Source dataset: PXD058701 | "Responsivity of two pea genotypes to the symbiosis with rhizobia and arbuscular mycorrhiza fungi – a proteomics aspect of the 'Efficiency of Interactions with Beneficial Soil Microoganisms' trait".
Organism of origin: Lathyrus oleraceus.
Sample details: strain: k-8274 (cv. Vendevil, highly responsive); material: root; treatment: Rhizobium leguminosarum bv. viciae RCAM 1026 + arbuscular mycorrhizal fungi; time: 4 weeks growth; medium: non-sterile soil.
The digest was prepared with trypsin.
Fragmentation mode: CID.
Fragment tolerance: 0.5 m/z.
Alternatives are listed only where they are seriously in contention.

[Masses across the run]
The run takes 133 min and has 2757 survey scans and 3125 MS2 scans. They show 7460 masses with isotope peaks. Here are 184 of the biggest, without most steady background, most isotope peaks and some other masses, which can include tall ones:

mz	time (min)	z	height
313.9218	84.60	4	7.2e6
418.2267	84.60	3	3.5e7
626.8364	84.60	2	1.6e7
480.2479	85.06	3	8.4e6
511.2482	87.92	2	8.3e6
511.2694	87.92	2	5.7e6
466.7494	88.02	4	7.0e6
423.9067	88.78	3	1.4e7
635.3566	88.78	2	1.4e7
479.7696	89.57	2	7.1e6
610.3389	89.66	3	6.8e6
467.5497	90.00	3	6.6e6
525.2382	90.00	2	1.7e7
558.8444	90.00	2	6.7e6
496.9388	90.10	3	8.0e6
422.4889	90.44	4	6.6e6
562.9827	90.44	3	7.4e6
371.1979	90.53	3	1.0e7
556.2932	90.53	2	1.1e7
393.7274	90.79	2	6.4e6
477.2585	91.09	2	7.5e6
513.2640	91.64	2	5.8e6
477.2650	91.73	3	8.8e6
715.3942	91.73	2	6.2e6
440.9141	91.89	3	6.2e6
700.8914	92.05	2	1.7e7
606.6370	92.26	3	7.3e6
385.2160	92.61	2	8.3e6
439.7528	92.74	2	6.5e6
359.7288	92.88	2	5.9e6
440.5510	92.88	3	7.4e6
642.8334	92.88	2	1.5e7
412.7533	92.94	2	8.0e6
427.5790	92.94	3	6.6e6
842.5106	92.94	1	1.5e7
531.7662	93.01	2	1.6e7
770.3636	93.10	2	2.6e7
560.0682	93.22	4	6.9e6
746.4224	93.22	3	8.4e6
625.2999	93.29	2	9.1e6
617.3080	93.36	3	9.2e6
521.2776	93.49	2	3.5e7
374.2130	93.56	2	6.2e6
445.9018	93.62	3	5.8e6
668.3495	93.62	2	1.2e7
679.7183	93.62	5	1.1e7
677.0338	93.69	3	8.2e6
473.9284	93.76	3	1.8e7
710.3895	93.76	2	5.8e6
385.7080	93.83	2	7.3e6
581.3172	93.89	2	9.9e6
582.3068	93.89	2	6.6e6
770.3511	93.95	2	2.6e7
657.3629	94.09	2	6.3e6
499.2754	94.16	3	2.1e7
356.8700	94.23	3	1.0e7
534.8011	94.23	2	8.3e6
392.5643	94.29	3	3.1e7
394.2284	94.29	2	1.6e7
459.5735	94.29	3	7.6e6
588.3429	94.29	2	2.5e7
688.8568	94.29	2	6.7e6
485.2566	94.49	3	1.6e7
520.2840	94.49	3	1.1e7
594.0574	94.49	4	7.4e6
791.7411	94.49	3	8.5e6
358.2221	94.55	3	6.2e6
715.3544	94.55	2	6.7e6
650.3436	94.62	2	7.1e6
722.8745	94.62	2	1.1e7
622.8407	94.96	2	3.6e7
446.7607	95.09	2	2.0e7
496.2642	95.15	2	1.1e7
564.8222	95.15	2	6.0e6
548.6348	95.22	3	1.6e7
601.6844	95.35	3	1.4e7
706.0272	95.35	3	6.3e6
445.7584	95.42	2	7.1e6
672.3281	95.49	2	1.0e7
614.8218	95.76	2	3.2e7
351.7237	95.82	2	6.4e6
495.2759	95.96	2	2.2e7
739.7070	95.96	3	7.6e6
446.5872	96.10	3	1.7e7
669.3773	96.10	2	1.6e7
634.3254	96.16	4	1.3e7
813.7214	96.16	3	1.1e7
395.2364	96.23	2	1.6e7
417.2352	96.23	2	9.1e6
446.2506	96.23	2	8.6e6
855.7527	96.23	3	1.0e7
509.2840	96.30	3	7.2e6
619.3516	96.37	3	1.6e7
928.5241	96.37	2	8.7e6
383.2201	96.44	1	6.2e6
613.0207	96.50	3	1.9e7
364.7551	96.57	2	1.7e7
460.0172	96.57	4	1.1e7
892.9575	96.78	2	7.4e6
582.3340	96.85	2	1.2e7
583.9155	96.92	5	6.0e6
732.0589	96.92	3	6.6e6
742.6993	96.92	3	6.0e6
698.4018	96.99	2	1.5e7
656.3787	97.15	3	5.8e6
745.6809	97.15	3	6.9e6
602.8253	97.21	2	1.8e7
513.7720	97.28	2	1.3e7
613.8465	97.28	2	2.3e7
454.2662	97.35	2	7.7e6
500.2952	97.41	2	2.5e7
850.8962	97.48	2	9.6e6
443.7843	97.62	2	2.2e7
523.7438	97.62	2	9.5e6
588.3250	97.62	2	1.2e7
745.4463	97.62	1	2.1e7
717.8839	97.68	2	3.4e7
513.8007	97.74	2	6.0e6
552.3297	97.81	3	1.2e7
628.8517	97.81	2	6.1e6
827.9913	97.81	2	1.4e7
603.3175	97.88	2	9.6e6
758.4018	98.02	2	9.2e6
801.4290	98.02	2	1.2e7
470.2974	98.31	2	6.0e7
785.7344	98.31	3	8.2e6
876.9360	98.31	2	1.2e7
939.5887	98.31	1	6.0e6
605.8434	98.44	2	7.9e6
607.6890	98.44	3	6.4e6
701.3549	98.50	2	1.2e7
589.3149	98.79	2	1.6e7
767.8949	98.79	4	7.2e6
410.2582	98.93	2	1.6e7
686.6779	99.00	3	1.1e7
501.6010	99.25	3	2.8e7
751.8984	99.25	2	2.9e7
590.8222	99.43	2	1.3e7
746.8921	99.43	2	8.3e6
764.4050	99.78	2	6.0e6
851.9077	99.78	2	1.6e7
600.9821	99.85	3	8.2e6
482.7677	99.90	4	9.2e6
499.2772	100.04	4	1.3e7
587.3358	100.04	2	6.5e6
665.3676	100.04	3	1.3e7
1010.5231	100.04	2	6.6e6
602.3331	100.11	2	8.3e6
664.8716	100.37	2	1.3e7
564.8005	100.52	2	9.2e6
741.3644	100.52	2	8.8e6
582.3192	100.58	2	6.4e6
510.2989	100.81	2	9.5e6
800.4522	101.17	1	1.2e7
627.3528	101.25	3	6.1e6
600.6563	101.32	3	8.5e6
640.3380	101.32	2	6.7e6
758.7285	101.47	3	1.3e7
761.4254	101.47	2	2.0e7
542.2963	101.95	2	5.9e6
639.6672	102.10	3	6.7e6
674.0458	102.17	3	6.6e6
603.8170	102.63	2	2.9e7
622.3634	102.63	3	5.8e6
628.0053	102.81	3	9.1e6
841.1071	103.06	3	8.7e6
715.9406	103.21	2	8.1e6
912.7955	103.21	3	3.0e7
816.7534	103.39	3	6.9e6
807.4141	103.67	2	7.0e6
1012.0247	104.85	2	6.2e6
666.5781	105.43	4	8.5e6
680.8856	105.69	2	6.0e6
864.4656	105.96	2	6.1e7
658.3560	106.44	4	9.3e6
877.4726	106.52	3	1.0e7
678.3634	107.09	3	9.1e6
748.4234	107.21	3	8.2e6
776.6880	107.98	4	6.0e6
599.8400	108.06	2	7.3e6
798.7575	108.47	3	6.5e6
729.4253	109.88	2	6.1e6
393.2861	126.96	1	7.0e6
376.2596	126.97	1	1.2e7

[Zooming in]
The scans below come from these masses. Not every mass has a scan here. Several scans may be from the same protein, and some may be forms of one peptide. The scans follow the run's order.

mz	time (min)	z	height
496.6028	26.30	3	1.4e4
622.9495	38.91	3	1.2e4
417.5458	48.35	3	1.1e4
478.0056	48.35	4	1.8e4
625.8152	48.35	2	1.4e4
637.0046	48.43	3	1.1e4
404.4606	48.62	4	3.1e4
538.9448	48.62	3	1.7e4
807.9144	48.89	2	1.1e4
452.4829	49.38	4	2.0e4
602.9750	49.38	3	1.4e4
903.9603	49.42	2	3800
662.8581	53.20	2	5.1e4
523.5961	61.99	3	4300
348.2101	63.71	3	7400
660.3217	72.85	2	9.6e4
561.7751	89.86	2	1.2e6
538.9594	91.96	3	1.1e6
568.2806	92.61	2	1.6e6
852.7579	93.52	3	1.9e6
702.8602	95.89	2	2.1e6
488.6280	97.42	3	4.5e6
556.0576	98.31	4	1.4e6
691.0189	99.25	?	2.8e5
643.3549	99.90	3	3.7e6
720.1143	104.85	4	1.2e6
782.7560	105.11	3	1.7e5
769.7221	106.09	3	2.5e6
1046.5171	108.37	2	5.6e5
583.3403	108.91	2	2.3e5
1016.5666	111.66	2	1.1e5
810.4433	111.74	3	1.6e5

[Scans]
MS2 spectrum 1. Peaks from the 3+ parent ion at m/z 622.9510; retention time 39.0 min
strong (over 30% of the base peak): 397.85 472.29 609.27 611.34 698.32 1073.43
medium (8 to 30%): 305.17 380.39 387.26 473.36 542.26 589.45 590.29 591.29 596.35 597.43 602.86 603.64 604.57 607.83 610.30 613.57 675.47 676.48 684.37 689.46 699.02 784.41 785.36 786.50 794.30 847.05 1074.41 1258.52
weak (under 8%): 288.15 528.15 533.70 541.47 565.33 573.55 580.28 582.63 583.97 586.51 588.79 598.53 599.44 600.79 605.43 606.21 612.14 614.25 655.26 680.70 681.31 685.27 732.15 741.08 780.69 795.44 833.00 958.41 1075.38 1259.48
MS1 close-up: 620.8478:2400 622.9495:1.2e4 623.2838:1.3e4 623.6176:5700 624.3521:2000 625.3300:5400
Matches:
* RTEGPGGESSDGQHPAER 0.99
Explained peaks: 472.29 [y4]; 609.27 [y5 +H]; 305.17 [y5++]; 794.30 [y7 +GQ]; 397.85 [y7++]; 542.26 [y10++ +SSD]; 741.08 [y15++]; 387.26 [b3 +RTE]; 655.26 [b7]; 784.41 [b8 +E]; 958.41 [b10 +SS]; 1073.43 [b11 +D]; 1258.52 [b13 +GQ]; 698.32 [b14++ +H]; 580.28 [b6-H2O]; 689.46 [b14-H2O++]; 847.05 [b17++ or y17-H2O++]; 473.36 [y4 isotope]; 610.30 [y5 isotope]; 785.36 [b8 isotope]; 795.44 [y7 isotope]; 1074.41 [b11 isotope]; 1259.48 [b13 isotope]

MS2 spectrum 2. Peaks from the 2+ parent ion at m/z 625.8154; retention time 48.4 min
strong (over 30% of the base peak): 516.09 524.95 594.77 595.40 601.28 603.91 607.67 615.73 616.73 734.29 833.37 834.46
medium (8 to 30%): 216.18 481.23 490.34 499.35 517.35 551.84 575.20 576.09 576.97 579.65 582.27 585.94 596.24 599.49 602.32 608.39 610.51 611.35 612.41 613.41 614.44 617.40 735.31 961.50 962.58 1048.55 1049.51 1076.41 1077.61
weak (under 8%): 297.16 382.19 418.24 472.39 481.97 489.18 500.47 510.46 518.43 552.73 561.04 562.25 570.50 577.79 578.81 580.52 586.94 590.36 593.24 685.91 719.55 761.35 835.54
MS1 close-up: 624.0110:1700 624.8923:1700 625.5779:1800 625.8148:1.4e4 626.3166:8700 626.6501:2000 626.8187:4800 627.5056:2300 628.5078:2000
Matches:
* TTSKVDETVDR 0.99
Explained peaks: 490.34 [y4]; 734.29 [y6 +DE]; 833.37 [y7 +V]; 1048.55 [y9 +SK]; 524.95 [y9++]; 575.20 [y10++ +T]; 418.24 [b4]; 517.35 [b5 +V]; 761.35 [b7 +DE]; 1076.41 [b10 +TVD]; 499.35 [b5-H2O]; 481.23 [y8++ or b9++]; 961.50 [y8 or b9]; 616.73 [prec-H2O++]; 518.43 [b5 isotope]; 735.31 [y6 isotope]; 834.46 [y7 isotope]; 1049.51 [y9 isotope]; 1077.61 [b10 isotope]

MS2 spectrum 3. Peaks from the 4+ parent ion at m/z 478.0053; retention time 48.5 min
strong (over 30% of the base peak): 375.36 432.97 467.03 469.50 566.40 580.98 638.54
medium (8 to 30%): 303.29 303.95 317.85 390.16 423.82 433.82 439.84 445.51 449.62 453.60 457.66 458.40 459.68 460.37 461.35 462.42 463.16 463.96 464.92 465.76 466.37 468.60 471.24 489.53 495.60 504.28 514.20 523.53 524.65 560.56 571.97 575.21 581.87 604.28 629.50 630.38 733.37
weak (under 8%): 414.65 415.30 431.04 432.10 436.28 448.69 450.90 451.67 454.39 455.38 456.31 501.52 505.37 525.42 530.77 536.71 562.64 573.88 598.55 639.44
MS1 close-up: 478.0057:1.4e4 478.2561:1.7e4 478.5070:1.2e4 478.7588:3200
Matches:
* VLRQHDDIAKGTANSGAR 0.99
Explained peaks: 303.29 [y3 +GAR]; 390.16 [y4 +S]; 504.28 [y5 +N]; 575.21 [y6 +A]; 733.37 [y8 +GT]; 467.03 [y10++ +AK]; 523.53 [y11++ +I]; 580.98 [y12++ +D]; 638.54 [y13++ +D]; 566.40 [y16+++ +RQH]; 317.85 [b5++]; 375.36 [b6++ +D]; 432.97 [b7++ +D]; 469.50 [b13+++]

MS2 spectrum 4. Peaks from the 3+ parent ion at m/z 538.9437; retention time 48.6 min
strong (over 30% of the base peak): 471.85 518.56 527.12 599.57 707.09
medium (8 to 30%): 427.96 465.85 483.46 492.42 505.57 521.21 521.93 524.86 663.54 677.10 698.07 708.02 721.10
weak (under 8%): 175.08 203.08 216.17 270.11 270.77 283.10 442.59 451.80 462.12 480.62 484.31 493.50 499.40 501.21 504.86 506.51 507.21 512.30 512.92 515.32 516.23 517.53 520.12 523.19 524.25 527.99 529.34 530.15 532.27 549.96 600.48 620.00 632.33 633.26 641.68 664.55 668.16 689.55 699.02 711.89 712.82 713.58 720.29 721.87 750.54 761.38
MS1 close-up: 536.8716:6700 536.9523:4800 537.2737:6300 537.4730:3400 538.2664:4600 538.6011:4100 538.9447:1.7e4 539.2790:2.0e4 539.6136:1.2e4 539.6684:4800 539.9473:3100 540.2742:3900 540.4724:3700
Matches:
* TTSKVDETVDRAHR 0.99
Explained peaks: 427.96 [y7++]; 492.42 [y8++ +E]; 599.57 [y10++ +VD]; 663.54 [y11++ +K]; 707.09 [y12++ +S]; 471.85 [y12+++]; 505.57 [y13+++ +T]; 203.08 [b2 +TT]; 632.33 [b6]; 761.38 [b7 +E]; 721.10 [b13++]; 521.21 [y4-H2O]; 483.46 [y8-H2O++]; 698.07 [y12-H2O++]; 633.26 [b6 isotope]

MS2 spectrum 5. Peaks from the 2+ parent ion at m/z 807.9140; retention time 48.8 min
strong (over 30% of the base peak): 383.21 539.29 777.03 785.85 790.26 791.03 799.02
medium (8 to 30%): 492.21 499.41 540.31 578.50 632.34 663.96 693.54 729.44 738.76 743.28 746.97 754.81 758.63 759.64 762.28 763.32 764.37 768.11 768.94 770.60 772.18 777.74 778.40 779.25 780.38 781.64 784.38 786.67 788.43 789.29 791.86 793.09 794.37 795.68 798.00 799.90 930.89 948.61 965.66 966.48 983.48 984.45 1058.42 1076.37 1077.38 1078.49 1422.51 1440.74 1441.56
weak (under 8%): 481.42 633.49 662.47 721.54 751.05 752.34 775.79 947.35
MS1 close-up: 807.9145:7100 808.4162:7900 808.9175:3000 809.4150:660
Matches:
* TTSKVDETVDRAHR 0.90
Explained peaks: 383.21 [y3 +AHR]; 539.29 [y4 +R]; 983.48 [y8]; 492.21 [y8++]; 632.34 [b6]; 481.42 [b9++ +ETV]; 1076.37 [b10 +D]; 1440.74 [b13 +RAH]; 743.28 [b7-H2O]; 1058.42 [b10-H2O]; 799.02 [prec-H2O++]; 540.31 [y4 isotope]; 633.49 [b6 isotope]; 984.45 [y8 isotope]; 1077.38 [b10 isotope]

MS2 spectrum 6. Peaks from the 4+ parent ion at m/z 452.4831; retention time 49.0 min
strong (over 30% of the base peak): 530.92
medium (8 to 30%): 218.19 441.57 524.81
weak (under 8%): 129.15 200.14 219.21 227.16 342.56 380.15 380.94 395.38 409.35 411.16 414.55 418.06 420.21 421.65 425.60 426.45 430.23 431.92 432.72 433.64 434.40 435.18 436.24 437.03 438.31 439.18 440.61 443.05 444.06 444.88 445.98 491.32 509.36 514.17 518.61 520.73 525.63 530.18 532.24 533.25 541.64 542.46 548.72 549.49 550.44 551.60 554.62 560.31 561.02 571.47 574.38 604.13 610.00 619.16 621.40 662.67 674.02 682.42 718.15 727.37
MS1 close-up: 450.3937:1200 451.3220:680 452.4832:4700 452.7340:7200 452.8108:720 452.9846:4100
Matches:
* HEGPEVNREVAQKDAK 0.99
Explained peaks: 218.19 [y2 +AK]; 524.81 [b9++]; 574.38 [b10++ +V]; 610.00 [b11++ +A]; 674.02 [b12++ +Q]; 530.92 [b14+++ +KD]; 532.24 [b5-H2O]

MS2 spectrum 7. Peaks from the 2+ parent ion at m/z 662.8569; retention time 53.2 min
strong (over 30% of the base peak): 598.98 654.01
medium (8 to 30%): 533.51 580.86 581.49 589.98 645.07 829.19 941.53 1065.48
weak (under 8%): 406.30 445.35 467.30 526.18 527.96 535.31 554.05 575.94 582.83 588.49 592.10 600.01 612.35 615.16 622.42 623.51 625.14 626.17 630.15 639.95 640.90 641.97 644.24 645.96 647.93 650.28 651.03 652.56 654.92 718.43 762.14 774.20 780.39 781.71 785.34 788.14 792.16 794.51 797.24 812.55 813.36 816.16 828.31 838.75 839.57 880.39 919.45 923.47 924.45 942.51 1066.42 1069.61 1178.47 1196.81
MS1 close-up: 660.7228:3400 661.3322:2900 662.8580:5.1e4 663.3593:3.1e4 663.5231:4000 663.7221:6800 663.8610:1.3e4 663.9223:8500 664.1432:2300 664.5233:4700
Matches: unidentified

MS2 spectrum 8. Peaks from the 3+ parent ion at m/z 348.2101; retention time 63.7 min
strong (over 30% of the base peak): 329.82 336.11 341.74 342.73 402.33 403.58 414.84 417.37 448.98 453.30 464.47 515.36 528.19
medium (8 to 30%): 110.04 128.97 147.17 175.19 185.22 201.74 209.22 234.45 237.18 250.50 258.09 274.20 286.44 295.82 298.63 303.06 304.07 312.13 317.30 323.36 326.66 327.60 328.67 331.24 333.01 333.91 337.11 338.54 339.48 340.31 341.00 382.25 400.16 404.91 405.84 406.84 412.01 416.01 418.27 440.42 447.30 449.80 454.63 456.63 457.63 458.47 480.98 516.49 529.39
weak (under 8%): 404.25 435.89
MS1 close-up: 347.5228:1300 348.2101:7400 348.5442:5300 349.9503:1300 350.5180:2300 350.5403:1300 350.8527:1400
Matches:
* HVYQIVRK 0.95
Explained peaks: 147.17 [y1 +K]; 402.33 [y3 +VR]; 515.36 [y4 +I]; 403.58 [y6++ +YQ]; 453.30 [y7++ +V]; 237.18 [b2 +HV]; 400.16 [b3 +Y]; 528.19 [b4 +Q]; 448.98 [b7++ +IVR]; 516.49 [y4 isotope]; 529.39 [b4 isotope]

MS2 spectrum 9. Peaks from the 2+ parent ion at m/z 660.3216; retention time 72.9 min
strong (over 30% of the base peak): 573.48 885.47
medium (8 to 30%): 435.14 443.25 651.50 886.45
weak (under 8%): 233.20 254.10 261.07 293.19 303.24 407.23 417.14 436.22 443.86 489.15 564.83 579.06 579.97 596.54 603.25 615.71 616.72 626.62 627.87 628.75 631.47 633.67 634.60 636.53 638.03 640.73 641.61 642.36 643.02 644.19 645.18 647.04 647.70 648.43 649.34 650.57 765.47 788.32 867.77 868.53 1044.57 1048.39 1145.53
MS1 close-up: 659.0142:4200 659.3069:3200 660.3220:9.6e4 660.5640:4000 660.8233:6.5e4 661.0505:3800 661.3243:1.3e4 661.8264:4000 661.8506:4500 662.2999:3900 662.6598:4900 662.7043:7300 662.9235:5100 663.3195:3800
Matches:
* SSPYPGQNSVQR 0.99
Explained peaks: 885.47 [y8]; 443.25 [y8++]; 573.48 [y10++ +PY]; 435.14 [b4]; 417.14 [b4-H2O]; 407.23 [a4]; 651.50 [prec-H2O++]; 436.22 [b4 isotope]; 886.45 [y8 isotope]

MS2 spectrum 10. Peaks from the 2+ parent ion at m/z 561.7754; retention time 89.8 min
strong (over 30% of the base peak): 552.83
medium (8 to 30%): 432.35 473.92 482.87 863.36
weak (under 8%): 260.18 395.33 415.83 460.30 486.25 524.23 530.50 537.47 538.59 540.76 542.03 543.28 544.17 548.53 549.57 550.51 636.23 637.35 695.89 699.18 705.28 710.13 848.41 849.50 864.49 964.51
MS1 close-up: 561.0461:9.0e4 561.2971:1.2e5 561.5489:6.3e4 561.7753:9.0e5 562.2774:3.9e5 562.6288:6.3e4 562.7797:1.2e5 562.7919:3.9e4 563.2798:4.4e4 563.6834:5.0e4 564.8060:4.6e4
Matches:
* SATPELEYGR 0.90
Explained peaks: 524.23 [y4]; 863.36 [y7 +PEL]; 432.35 [y7++]; 964.51 [y8 +T]; 482.87 [y8++]; 260.18 [b3 +SAT]; 486.25 [b5 +PE]; 473.92 [y8-H2O++]; 552.83 [prec-H2O++]; 864.49 [y7 isotope]

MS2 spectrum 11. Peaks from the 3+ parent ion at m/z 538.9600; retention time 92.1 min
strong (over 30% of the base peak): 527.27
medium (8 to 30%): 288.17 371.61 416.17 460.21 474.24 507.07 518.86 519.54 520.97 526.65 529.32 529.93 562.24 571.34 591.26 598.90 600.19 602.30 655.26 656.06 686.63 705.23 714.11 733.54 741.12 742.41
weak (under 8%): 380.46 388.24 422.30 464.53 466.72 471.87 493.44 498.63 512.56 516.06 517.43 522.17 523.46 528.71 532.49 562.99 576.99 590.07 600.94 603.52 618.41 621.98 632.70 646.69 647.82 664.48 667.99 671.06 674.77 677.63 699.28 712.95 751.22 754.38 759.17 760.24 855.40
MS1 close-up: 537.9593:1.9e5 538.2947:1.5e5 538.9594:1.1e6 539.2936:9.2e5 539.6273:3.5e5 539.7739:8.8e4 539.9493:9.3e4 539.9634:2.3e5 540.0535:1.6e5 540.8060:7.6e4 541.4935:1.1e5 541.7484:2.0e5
Matches:
* MGNIKPLTGTQGEIR 0.99
Explained peaks: 288.17 [y2 +IR]; 474.24 [y4 +GE]; 602.30 [y5 +Q]; 760.24 [y7 +GT]; 714.11 [y13++]; 416.17 [b4]; 754.38 [b7 +KPL]; 855.40 [b8 +T]; 571.34 [b11++ +GTQ]; 733.54 [y14-H2O++]; 562.24 [b11-H2O++]; 527.27 [b5-NH3 or y10-H2O++]; 600.19 [b12++ or y11++]; 742.41 [y14++ or y7-H2O]

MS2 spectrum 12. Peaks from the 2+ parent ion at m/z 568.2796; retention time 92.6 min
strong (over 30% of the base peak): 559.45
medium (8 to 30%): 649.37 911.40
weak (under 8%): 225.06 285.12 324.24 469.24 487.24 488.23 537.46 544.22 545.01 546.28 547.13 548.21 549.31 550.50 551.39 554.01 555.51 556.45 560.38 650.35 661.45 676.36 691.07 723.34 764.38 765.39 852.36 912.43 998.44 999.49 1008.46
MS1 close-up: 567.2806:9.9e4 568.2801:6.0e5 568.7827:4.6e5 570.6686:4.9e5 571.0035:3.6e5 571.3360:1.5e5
Matches:
* HSFDTPLYR 0.99
Explained peaks: 548.21 [y4]; 649.37 [y5 +T]; 764.38 [y6 +D]; 911.40 [y7 +F]; 998.44 [y8 +S]; 225.06 [b2 +HS]; 487.24 [b4 +FD]; 469.24 [b4-H2O]; 559.45 [prec-H2O++]; 488.23 [b4 isotope]; 549.31 [y4 isotope]; 650.35 [y5 isotope]; 765.39 [y6 isotope]; 912.43 [y7 isotope]; 999.49 [y8 isotope]

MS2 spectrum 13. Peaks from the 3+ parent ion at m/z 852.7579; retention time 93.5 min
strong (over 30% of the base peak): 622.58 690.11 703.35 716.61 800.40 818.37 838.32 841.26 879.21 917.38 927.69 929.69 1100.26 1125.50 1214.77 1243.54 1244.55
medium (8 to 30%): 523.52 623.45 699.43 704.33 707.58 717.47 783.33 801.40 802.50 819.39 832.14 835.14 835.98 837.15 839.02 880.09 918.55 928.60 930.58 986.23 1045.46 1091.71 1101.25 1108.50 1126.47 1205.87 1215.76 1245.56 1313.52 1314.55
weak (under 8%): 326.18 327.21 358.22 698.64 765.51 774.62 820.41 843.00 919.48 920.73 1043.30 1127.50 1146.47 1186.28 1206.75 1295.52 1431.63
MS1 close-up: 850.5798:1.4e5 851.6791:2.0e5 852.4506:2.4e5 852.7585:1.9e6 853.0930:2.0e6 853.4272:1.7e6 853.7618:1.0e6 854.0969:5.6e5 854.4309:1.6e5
Matches:
* KGGDNNLTPLDSTPTKVDTTYYR 0.99
Explained peaks: 703.35 [y5]; 818.37 [y6 +D]; 917.38 [y7 +V]; 1045.46 [y8 +K]; 523.52 [y8++]; 1146.47 [y9 +T]; 1243.54 [y10 +P]; 1431.63 [y12 +ST]; 716.61 [y12++]; 879.21 [y15++ +PLD]; 929.69 [y16++ +T]; 986.23 [y17++ +L]; 1043.30 [y18++ +N]; 1100.26 [y19++ +N]; 1186.28 [y21++ +GD]; 1214.77 [y22++ +G]; 358.22 [b4]; 699.43 [b7 +NNL]; 800.40 [b8 +T]; 1125.50 [b11 +PLD]; 1313.52 [b13 +ST]; 927.69 [b18++]; 783.33 [b8-NH3]; 1108.50 [b11-NH3]; 1295.52 [b13-H2O]; 704.33 [y5 isotope]; 801.40 [b8 isotope]; 819.39 [y6 isotope]; 918.55 [y7 isotope]; 1126.47 [b11 isotope]; 1244.55 [y10 isotope]; 1314.55 [b13 isotope]

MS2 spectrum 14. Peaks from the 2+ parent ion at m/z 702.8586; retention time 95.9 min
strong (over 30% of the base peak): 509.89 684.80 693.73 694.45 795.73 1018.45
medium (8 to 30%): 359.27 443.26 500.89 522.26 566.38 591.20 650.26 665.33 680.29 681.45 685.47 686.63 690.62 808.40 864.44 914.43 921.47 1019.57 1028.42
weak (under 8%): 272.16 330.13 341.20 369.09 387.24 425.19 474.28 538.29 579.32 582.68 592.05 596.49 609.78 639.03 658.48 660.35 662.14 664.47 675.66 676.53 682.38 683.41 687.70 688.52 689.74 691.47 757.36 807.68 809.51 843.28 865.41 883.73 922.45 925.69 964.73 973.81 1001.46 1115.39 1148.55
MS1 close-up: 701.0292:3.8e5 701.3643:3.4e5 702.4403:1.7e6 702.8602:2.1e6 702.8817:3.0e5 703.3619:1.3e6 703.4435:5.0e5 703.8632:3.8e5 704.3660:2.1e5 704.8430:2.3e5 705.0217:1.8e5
Matches:
* EGSLPLTGQYSPR 0.99
Explained peaks: 272.16 [y2 +PR]; 359.27 [y3 +S]; 522.26 [y4 +Y]; 650.26 [y5 +Q]; 808.40 [y7 +TG]; 921.47 [y8 +L]; 1018.45 [y9 +P]; 509.89 [y9++]; 566.38 [y10++ +L]; 609.78 [y11++ +S]; 387.24 [b4]; 341.20 [y3-H2O]; 1001.46 [y9-NH3]; 500.89 [y9-H2O++]; 369.09 [b4-H2O]; 579.32 [b6-H2O]; 680.29 [b7-H2O]; 1028.42 [b10-H2O]; 693.73 [prec-H2O++]; 809.51 [y7 isotope]; 1019.57 [y9 isotope]

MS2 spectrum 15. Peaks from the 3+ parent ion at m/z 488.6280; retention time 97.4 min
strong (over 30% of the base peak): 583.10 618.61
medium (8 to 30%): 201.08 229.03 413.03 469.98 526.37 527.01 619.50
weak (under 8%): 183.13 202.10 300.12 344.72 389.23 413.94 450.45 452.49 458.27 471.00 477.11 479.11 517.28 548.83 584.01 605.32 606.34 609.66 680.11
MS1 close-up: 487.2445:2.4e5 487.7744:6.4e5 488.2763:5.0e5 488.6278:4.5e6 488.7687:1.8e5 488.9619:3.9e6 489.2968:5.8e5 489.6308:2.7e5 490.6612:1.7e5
Matches:
* DLALILHGSQLKR 0.90
Explained peaks: 469.98 [y8++]; 583.10 [y10++ +LI]; 618.61 [y11++ +A]; 450.45 [y12+++ +L]; 229.03 [b2 +DL]; 300.12 [b3 +A]; 201.08 [a2]; 526.37 [b5 or y9++]

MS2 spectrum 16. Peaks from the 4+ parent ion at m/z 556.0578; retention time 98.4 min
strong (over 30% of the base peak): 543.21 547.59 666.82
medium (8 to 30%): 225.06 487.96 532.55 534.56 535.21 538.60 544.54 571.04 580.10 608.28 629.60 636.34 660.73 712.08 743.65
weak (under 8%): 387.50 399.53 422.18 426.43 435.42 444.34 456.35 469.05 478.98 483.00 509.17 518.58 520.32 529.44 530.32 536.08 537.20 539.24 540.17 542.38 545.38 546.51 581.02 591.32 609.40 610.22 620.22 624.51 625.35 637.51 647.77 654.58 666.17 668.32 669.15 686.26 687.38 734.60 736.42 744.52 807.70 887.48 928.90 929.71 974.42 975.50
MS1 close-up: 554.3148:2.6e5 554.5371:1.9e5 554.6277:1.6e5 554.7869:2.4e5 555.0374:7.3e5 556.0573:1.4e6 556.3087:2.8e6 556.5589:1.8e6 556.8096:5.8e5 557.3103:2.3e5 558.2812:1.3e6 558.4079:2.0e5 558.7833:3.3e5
Matches:
* SHGLNVKDLVALSGGHTIGFAK 0.99
Explained peaks: 422.18 [y4]; 535.21 [y5 +I]; 636.34 [y6 +T]; 887.48 [y9 +GGH]; 974.42 [y10 +S]; 487.96 [y10++]; 544.54 [y11++ +L]; 580.10 [y12++ +A]; 629.60 [y13++ +V]; 743.65 [y15++ +DL]; 538.60 [y16+++ +K]; 666.82 [y20+++]; 712.08 [y21+++ +H]; 225.06 [b2 +SH]; 509.17 [b5 +GLN]; 608.28 [b6 +V]; 736.42 [b7 +K]; 532.55 [b10++ +DLV]; 624.51 [b12++ +AL]; 571.04 [y12-H2O++]; 609.40 [b6 isotope]; 637.51 [y6 isotope]; 975.50 [y10 isotope]

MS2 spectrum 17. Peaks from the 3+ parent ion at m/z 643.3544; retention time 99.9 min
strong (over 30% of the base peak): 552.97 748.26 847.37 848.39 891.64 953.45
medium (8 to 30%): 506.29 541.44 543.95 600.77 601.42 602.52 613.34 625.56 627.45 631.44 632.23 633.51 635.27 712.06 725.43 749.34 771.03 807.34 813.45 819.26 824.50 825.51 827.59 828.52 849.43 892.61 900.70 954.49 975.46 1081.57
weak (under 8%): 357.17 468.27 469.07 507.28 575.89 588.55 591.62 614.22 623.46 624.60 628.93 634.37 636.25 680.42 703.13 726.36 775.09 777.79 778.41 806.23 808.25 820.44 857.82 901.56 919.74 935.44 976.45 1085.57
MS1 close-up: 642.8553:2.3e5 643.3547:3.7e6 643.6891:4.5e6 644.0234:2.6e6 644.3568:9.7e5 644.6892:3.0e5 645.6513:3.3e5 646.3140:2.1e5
Matches: unassigned

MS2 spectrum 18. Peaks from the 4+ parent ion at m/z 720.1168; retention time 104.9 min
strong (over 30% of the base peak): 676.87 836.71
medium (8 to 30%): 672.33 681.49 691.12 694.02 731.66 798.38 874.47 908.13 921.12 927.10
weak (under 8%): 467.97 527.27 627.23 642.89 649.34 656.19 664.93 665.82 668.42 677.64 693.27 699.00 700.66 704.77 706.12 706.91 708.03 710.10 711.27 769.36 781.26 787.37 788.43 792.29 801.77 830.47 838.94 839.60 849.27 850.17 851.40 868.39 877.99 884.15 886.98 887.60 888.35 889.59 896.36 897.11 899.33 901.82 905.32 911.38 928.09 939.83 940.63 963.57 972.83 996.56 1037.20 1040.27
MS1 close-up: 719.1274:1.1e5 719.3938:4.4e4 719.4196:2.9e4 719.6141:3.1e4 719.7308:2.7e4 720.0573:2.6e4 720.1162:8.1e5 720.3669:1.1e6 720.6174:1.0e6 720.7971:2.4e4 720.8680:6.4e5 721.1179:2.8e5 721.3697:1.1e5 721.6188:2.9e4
Matches:
* VGTLDSLLSLSDDLNKSNAFMEGVSHK 0.99
Explained peaks: 527.27 [y5]; 656.19 [y6 +E]; 787.37 [y7 +M]; 939.83 [y17++]; 694.02 [y19+++ +SL]; 731.66 [y20+++ +L]; 798.38 [y22+++ +SL]; 874.47 [y24+++ +LD]; 908.13 [y25+++ +T]; 927.10 [y26+++ +G]; 836.71 [b16++ or y23+++]; 921.12 [y26-H2O+++ or y26-NH3+++]

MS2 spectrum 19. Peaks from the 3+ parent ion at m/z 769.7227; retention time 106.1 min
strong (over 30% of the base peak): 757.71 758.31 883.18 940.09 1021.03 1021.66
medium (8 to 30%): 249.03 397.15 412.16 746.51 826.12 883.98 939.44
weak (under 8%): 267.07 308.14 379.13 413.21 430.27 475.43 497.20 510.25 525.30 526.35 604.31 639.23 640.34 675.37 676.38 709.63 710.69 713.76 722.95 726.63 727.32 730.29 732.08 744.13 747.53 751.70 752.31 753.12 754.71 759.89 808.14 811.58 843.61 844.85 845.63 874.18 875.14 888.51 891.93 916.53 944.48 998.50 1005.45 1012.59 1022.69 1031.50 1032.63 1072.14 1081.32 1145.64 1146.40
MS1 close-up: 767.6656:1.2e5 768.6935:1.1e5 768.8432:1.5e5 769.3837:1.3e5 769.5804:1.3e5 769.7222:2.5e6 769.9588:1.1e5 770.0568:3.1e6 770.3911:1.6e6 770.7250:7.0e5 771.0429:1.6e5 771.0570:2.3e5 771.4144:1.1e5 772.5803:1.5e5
Matches:
* EHYLNTEEFIDAVAAELKSK 0.99
Explained peaks: 475.43 [y4]; 604.31 [y5 +E]; 675.37 [y6 +A]; 746.51 [y7 +A]; 845.63 [y8 +V]; 916.53 [y9 +A]; 1031.50 [y10 +D]; 826.12 [y15++]; 883.18 [y16++ +N]; 939.44 [y17++ +L]; 1021.03 [y18++ +Y]; 267.07 [b2 +EH]; 430.27 [b3 +Y]; 758.31 [b6 +LNT]; 249.03 [b2-H2O]; 412.16 [b3-H2O]; 525.30 [b4-H2O]; 413.21 [b3-H2O isotope]; 526.35 [b4-H2O isotope]; 676.38 [y6 isotope]; 747.53 [y7 isotope]; 1032.63 [y10 isotope]

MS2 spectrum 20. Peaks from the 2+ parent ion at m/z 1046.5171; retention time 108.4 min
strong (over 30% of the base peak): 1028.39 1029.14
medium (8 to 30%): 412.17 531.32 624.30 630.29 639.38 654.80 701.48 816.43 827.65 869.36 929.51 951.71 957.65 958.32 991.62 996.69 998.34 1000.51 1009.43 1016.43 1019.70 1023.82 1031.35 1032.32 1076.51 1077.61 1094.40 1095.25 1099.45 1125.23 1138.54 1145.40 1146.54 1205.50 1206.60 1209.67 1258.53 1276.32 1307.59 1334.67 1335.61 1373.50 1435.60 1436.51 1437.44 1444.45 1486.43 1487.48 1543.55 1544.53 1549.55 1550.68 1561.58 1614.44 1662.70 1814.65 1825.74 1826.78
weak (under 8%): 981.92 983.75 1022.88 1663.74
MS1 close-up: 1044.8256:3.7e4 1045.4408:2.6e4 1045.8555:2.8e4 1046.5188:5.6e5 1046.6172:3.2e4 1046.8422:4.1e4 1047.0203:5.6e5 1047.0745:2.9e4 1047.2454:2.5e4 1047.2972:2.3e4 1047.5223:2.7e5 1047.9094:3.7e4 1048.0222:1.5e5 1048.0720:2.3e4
Relative to scan 19, the neutral mass is about 215.13 Da lighter. Moved by the same mass: scan 19's y7 to 531.32 (y5 here), y8 to 630.29 (y6 here), y9 to 701.48 (y7 here), y10 to 816.43 (y8 here).
Matches:
* EHYLNTEEFIDAVAAELK 0.99
Explained peaks: 531.32 [y5]; 630.29 [y6 +V]; 701.48 [y7 +A]; 816.43 [y8 +D]; 929.51 [y9 +I]; 1076.51 [y10 +F]; 1205.50 [y11 +E]; 1334.67 [y12 +E]; 1435.60 [y13 +T]; 1549.55 [y14 +N]; 1662.70 [y15 +L]; 1825.74 [y16 +Y]; 981.92 [y17++ +H]; 1016.43 [b8]; 1276.32 [b10 +FI]; 1561.58 [b13 +DAV]; 412.17 [b3-H2O]; 869.36 [b7-H2O]; 998.34 [b8-H2O]; 1145.40 [b9-H2O]; 1258.53 [b10-H2O]; 1373.50 [b11-H2O]; 1444.45 [b12-H2O]; 1543.55 [b13-H2O]; 1814.65 [b16-H2O]; 1077.61 [y10 isotope]; 1146.54 [b9-H2O isotope]; 1206.60 [y11 isotope]; 1335.61 [y12 isotope]; 1436.51 [y13 isotope]; 1544.53 [b13-H2O isotope]; 1550.68 [y14 isotope]; 1663.74 [y15 isotope]; 1826.78 [y16 isotope]

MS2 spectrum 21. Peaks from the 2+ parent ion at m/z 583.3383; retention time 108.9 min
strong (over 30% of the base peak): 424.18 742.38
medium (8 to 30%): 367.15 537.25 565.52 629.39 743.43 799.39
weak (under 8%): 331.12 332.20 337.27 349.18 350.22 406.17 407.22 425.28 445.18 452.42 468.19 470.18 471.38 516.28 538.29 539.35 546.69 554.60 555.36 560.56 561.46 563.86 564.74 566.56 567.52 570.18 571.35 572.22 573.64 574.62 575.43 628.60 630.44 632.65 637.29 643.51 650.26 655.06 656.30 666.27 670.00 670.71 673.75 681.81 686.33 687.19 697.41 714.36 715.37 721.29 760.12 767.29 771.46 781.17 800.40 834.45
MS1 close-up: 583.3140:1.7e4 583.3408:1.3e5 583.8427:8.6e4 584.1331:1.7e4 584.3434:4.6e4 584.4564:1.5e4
Matches:
* AFLLALLGPNH 0.99
Explained peaks: 367.15 [y3 +PNH]; 424.18 [y4 +G]; 537.25 [y5 +L]; 650.26 [y6 +L]; 721.29 [y7 +A]; 834.45 [y8 +L]; 332.20 [b3 +AFL]; 445.18 [b4 +L]; 516.28 [b5 +A]; 629.39 [b6 +L]; 742.38 [b7 +L]; 799.39 [b8 +G]; 349.18 [y3-H2O]; 406.17 [y4-H2O]; 425.28 [y4 isotope]; 538.29 [y5 isotope]; 630.44 [b6 isotope]; 743.43 [b7 isotope]; 800.40 [b8 isotope]

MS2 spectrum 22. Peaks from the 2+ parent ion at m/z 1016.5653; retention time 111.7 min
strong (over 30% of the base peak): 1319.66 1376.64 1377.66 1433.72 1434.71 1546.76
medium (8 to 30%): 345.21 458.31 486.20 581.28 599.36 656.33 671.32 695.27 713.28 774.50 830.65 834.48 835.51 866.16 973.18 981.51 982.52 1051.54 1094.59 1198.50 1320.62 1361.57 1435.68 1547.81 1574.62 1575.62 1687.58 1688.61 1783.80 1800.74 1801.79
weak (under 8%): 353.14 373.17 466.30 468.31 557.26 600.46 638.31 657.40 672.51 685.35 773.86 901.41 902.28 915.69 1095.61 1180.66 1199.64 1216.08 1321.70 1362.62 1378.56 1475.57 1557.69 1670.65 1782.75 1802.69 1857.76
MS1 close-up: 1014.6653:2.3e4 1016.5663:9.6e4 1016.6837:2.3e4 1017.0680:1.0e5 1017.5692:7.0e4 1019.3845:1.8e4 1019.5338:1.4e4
Matches:
* DSVAILGGPQLFYNVLLGR 0.99
Explained peaks: 345.21 [y3 +LGR]; 458.31 [y4 +L]; 557.26 [y5 +V]; 671.32 [y6 +N]; 834.48 [y7 +Y]; 981.51 [y8 +F]; 1094.59 [y9 +L]; 1319.66 [y11 +PQ]; 1376.64 [y12 +G]; 1433.72 [y13 +G]; 1546.76 [y14 +L]; 773.86 [y14++]; 830.65 [y15++ +I]; 866.16 [y16++ +A]; 915.69 [y17++ +V]; 373.17 [b4]; 486.20 [b5 +I]; 599.36 [b6 +L]; 656.33 [b7 +G]; 713.28 [b8 +G]; 1051.54 [b11 +PQL]; 1198.50 [b12 +F]; 1361.57 [b13 +Y]; 1475.57 [b14 +N]; 1574.62 [b15 +V]; 468.31 [b5-H2O]; 581.28 [b6-H2O]; 638.31 [b7-H2O]; 695.27 [b8-H2O]; 1180.66 [b12-H2O]; 1557.69 [b15-NH3]; 1670.65 [b16-NH3]; 1782.75 [b17-H2O]; 1783.80 [b17-NH3]; 685.35 [a8]; 600.46 [b6 isotope]; 657.40 [b7 isotope]; 672.51 [y6 isotope]; 835.51 [y7 isotope]; 982.52 [y8 isotope]; 1095.61 [y9 isotope]; 1199.64 [b12 isotope]; 1320.62 [y11 isotope]; 1362.62 [b13 isotope]; 1377.66 [y12 isotope]; 1434.71 [y13 isotope]; 1547.81 [y14 isotope]; 1575.62 [b15 isotope]

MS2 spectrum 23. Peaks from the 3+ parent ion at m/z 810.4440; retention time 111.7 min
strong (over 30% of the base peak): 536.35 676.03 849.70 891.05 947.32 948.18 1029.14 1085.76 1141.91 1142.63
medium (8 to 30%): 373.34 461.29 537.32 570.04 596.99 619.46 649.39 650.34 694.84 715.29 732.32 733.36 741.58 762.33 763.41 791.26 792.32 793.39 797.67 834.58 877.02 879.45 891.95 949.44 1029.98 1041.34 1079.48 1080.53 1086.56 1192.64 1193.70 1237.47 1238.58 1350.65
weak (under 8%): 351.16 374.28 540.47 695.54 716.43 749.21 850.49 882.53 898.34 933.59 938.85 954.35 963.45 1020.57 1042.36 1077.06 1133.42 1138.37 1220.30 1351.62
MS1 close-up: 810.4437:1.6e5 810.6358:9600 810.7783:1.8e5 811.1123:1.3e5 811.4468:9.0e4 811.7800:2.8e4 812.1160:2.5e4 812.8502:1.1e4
Matches:
* VLAGYNNPPDPVLMEGIIYLIK 0.99
Explained peaks: 373.34 [y3 +LIK]; 536.35 [y4 +Y]; 649.39 [y5 +I]; 762.33 [y6 +I]; 948.18 [y8 +EG]; 1079.48 [y9 +M]; 540.47 [y9++]; 1192.64 [y10 +L]; 596.99 [y10++]; 694.84 [y12++ +PV]; 849.70 [y15++ +PPD]; 963.45 [y17++ +NN]; 732.32 [b7]; 1041.34 [b10 +PPD]; 1138.37 [b11 +P]; 570.04 [b11++]; 1237.47 [b12 +V]; 619.46 [b12++]; 1350.65 [b13 +L]; 676.03 [b13++]; 741.58 [b14++ +M]; 834.58 [b16++ +EG]; 891.05 [b17++ +I]; 947.32 [b18++ +I]; 1029.14 [b19++ +Y]; 1085.76 [b20++ +L]; 1141.91 [b21++ +I]; 954.35 [y17-H2O++]; 715.29 [b7-NH3]; 537.32 [y4 isotope]; 650.34 [y5 isotope]; 716.43 [b7-NH3 isotope]; 733.36 [b7 isotope]; 763.41 [y6 isotope]; 1042.36 [b10 isotope]; 1080.53 [y9 isotope]; 1193.70 [y10 isotope]; 1238.58 [b12 isotope]; 1351.62 [b13 isotope]

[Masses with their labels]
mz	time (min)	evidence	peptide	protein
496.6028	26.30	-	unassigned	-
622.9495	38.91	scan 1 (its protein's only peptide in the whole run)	RTEGPGGESSDGQHPAER	Argonaute 1 (A0A9D5BKD1) (rests on one peptide)
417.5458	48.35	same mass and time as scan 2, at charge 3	TTSKVDETVDR	6-phosphogluconate dehydrogenase, decarboxylating (A0A9D4VGJ8)
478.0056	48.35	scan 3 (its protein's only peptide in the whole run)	VLRQHDDIAKGTANSGAR	Uncharacterized protein (A0A9D4WMY0) (rests on one peptide)
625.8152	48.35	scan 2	TTSKVDETVDR	6-phosphogluconate dehydrogenase, decarboxylating (A0A9D4VGJ8)
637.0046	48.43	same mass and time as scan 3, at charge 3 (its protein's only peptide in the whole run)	VLRQHDDIAKGTANSGAR	Uncharacterized protein (A0A9D4WMY0) (rests on one peptide)
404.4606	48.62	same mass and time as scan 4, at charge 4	TTSKVDETVDRAHR	6-phosphogluconate dehydrogenase, decarboxylating (A0A9D4VGJ8)
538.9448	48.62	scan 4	TTSKVDETVDRAHR	6-phosphogluconate dehydrogenase, decarboxylating (A0A9D4VGJ8)
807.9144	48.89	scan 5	TTSKVDETVDRAHR	6-phosphogluconate dehydrogenase, decarboxylating (A0A9D4VGJ8)
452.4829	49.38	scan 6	HEGPEVNREVAQKDAK	Annexin (A0A9D5BE94)
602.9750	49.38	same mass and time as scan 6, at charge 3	HEGPEVNREVAQKDAK	Annexin (A0A9D5BE94)
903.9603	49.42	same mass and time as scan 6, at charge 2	HEGPEVNREVAQKDAK	Annexin (A0A9D5BE94)
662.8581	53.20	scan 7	unassigned	-
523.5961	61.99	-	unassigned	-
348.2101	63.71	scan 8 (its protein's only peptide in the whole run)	HVYQIVRK	alanine--glyoxylate transaminase (A0A9D4VJC9) (rests on one peptide)
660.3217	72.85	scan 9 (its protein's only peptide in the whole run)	SSPYPGQNSVQR	Purple acid phosphatase (A0A9D5AS75) (rests on one peptide)
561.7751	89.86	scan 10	SATPELEYGR	a variant or close relative of Phosphoenolpyruvate carboxylase (P51062)
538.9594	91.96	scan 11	MGNIKPLTGTQGEIR	Peroxidase (A0A9D4Y8U0)
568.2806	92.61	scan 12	HSFDTPLYR	V-type proton ATPase subunit C (A0A9D5B3B4)
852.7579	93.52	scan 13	KGGDNNLTPLDSTPTKVDTTYYR	Peroxidase (A0A9D4Y8U0)
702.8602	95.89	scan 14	EGSLPLTGQYSPR	6-phosphogluconate dehydrogenase, decarboxylating (A0A9D4VGJ8)
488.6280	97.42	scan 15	DLALILHGSQLKR	Isocitrate dehydrogenase [NADP] (A0A9D4YBP9)
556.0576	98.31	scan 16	SHGLNVKDLVALSGGHTIGFAK	Peroxidase (A0A9D4Y8U0)
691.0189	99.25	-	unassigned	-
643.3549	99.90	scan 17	unassigned	-
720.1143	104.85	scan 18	VGTLDSLLSLSDDLNKSNAFMEGVSHK	V-type proton ATPase subunit C (A0A9D5B3B4)
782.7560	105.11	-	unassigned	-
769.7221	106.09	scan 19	EHYLNTEEFIDAVAAELKSK	Isocitrate dehydrogenase [NADP] (A0A9D4YBP9)
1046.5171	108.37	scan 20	EHYLNTEEFIDAVAAELK	Isocitrate dehydrogenase [NADP] (A0A9D4YBP9)
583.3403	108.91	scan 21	AFLLALLGPNH	Annexin (A0A9D5BE94)
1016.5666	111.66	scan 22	DSVAILGGPQLFYNVLLGR	Peroxidase (A0A9D4Y8U0)
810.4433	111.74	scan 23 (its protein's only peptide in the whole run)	VLAGYNNPPDPVLMEGIIYLIK	GH18 domain-containing protein (A0A9D5ANT2) (rests on one peptide)

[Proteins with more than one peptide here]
- Scans 2, 4, 5 and 14: 3 peptides of 6-phosphogluconate dehydrogenase, decarboxylating (KIW84_070766, A0A9D4VGJ8). These scans cover residues 38-64 of its 492 residues.
- Scans 6 and 21: 2 peptides of Annexin (KIW84_010728, A0A9D5BE94). These scans cover residues 157-172 and 305-315 of its 315 residues.
- Scans 11, 13, 16 and 22: 4 peptides of Peroxidase (KIW84_021667, A0A9D4Y8U0). These scans cover residues 155-173, 204-225, 254-276 and 324-338 of its 345 residues.
- Scans 12 and 18: 2 peptides of V-type proton ATPase subunit C (KIW84_033144, A0A9D5B3B4). These scans cover residues 32-40 and 48-74 of its 378 residues.
- Scans 15, 19 and 20: 3 peptides of Isocitrate dehydrogenase [NADP] (KIW84_021451, A0A9D4YBP9). These scans cover residues 377-409 of its 412 residues.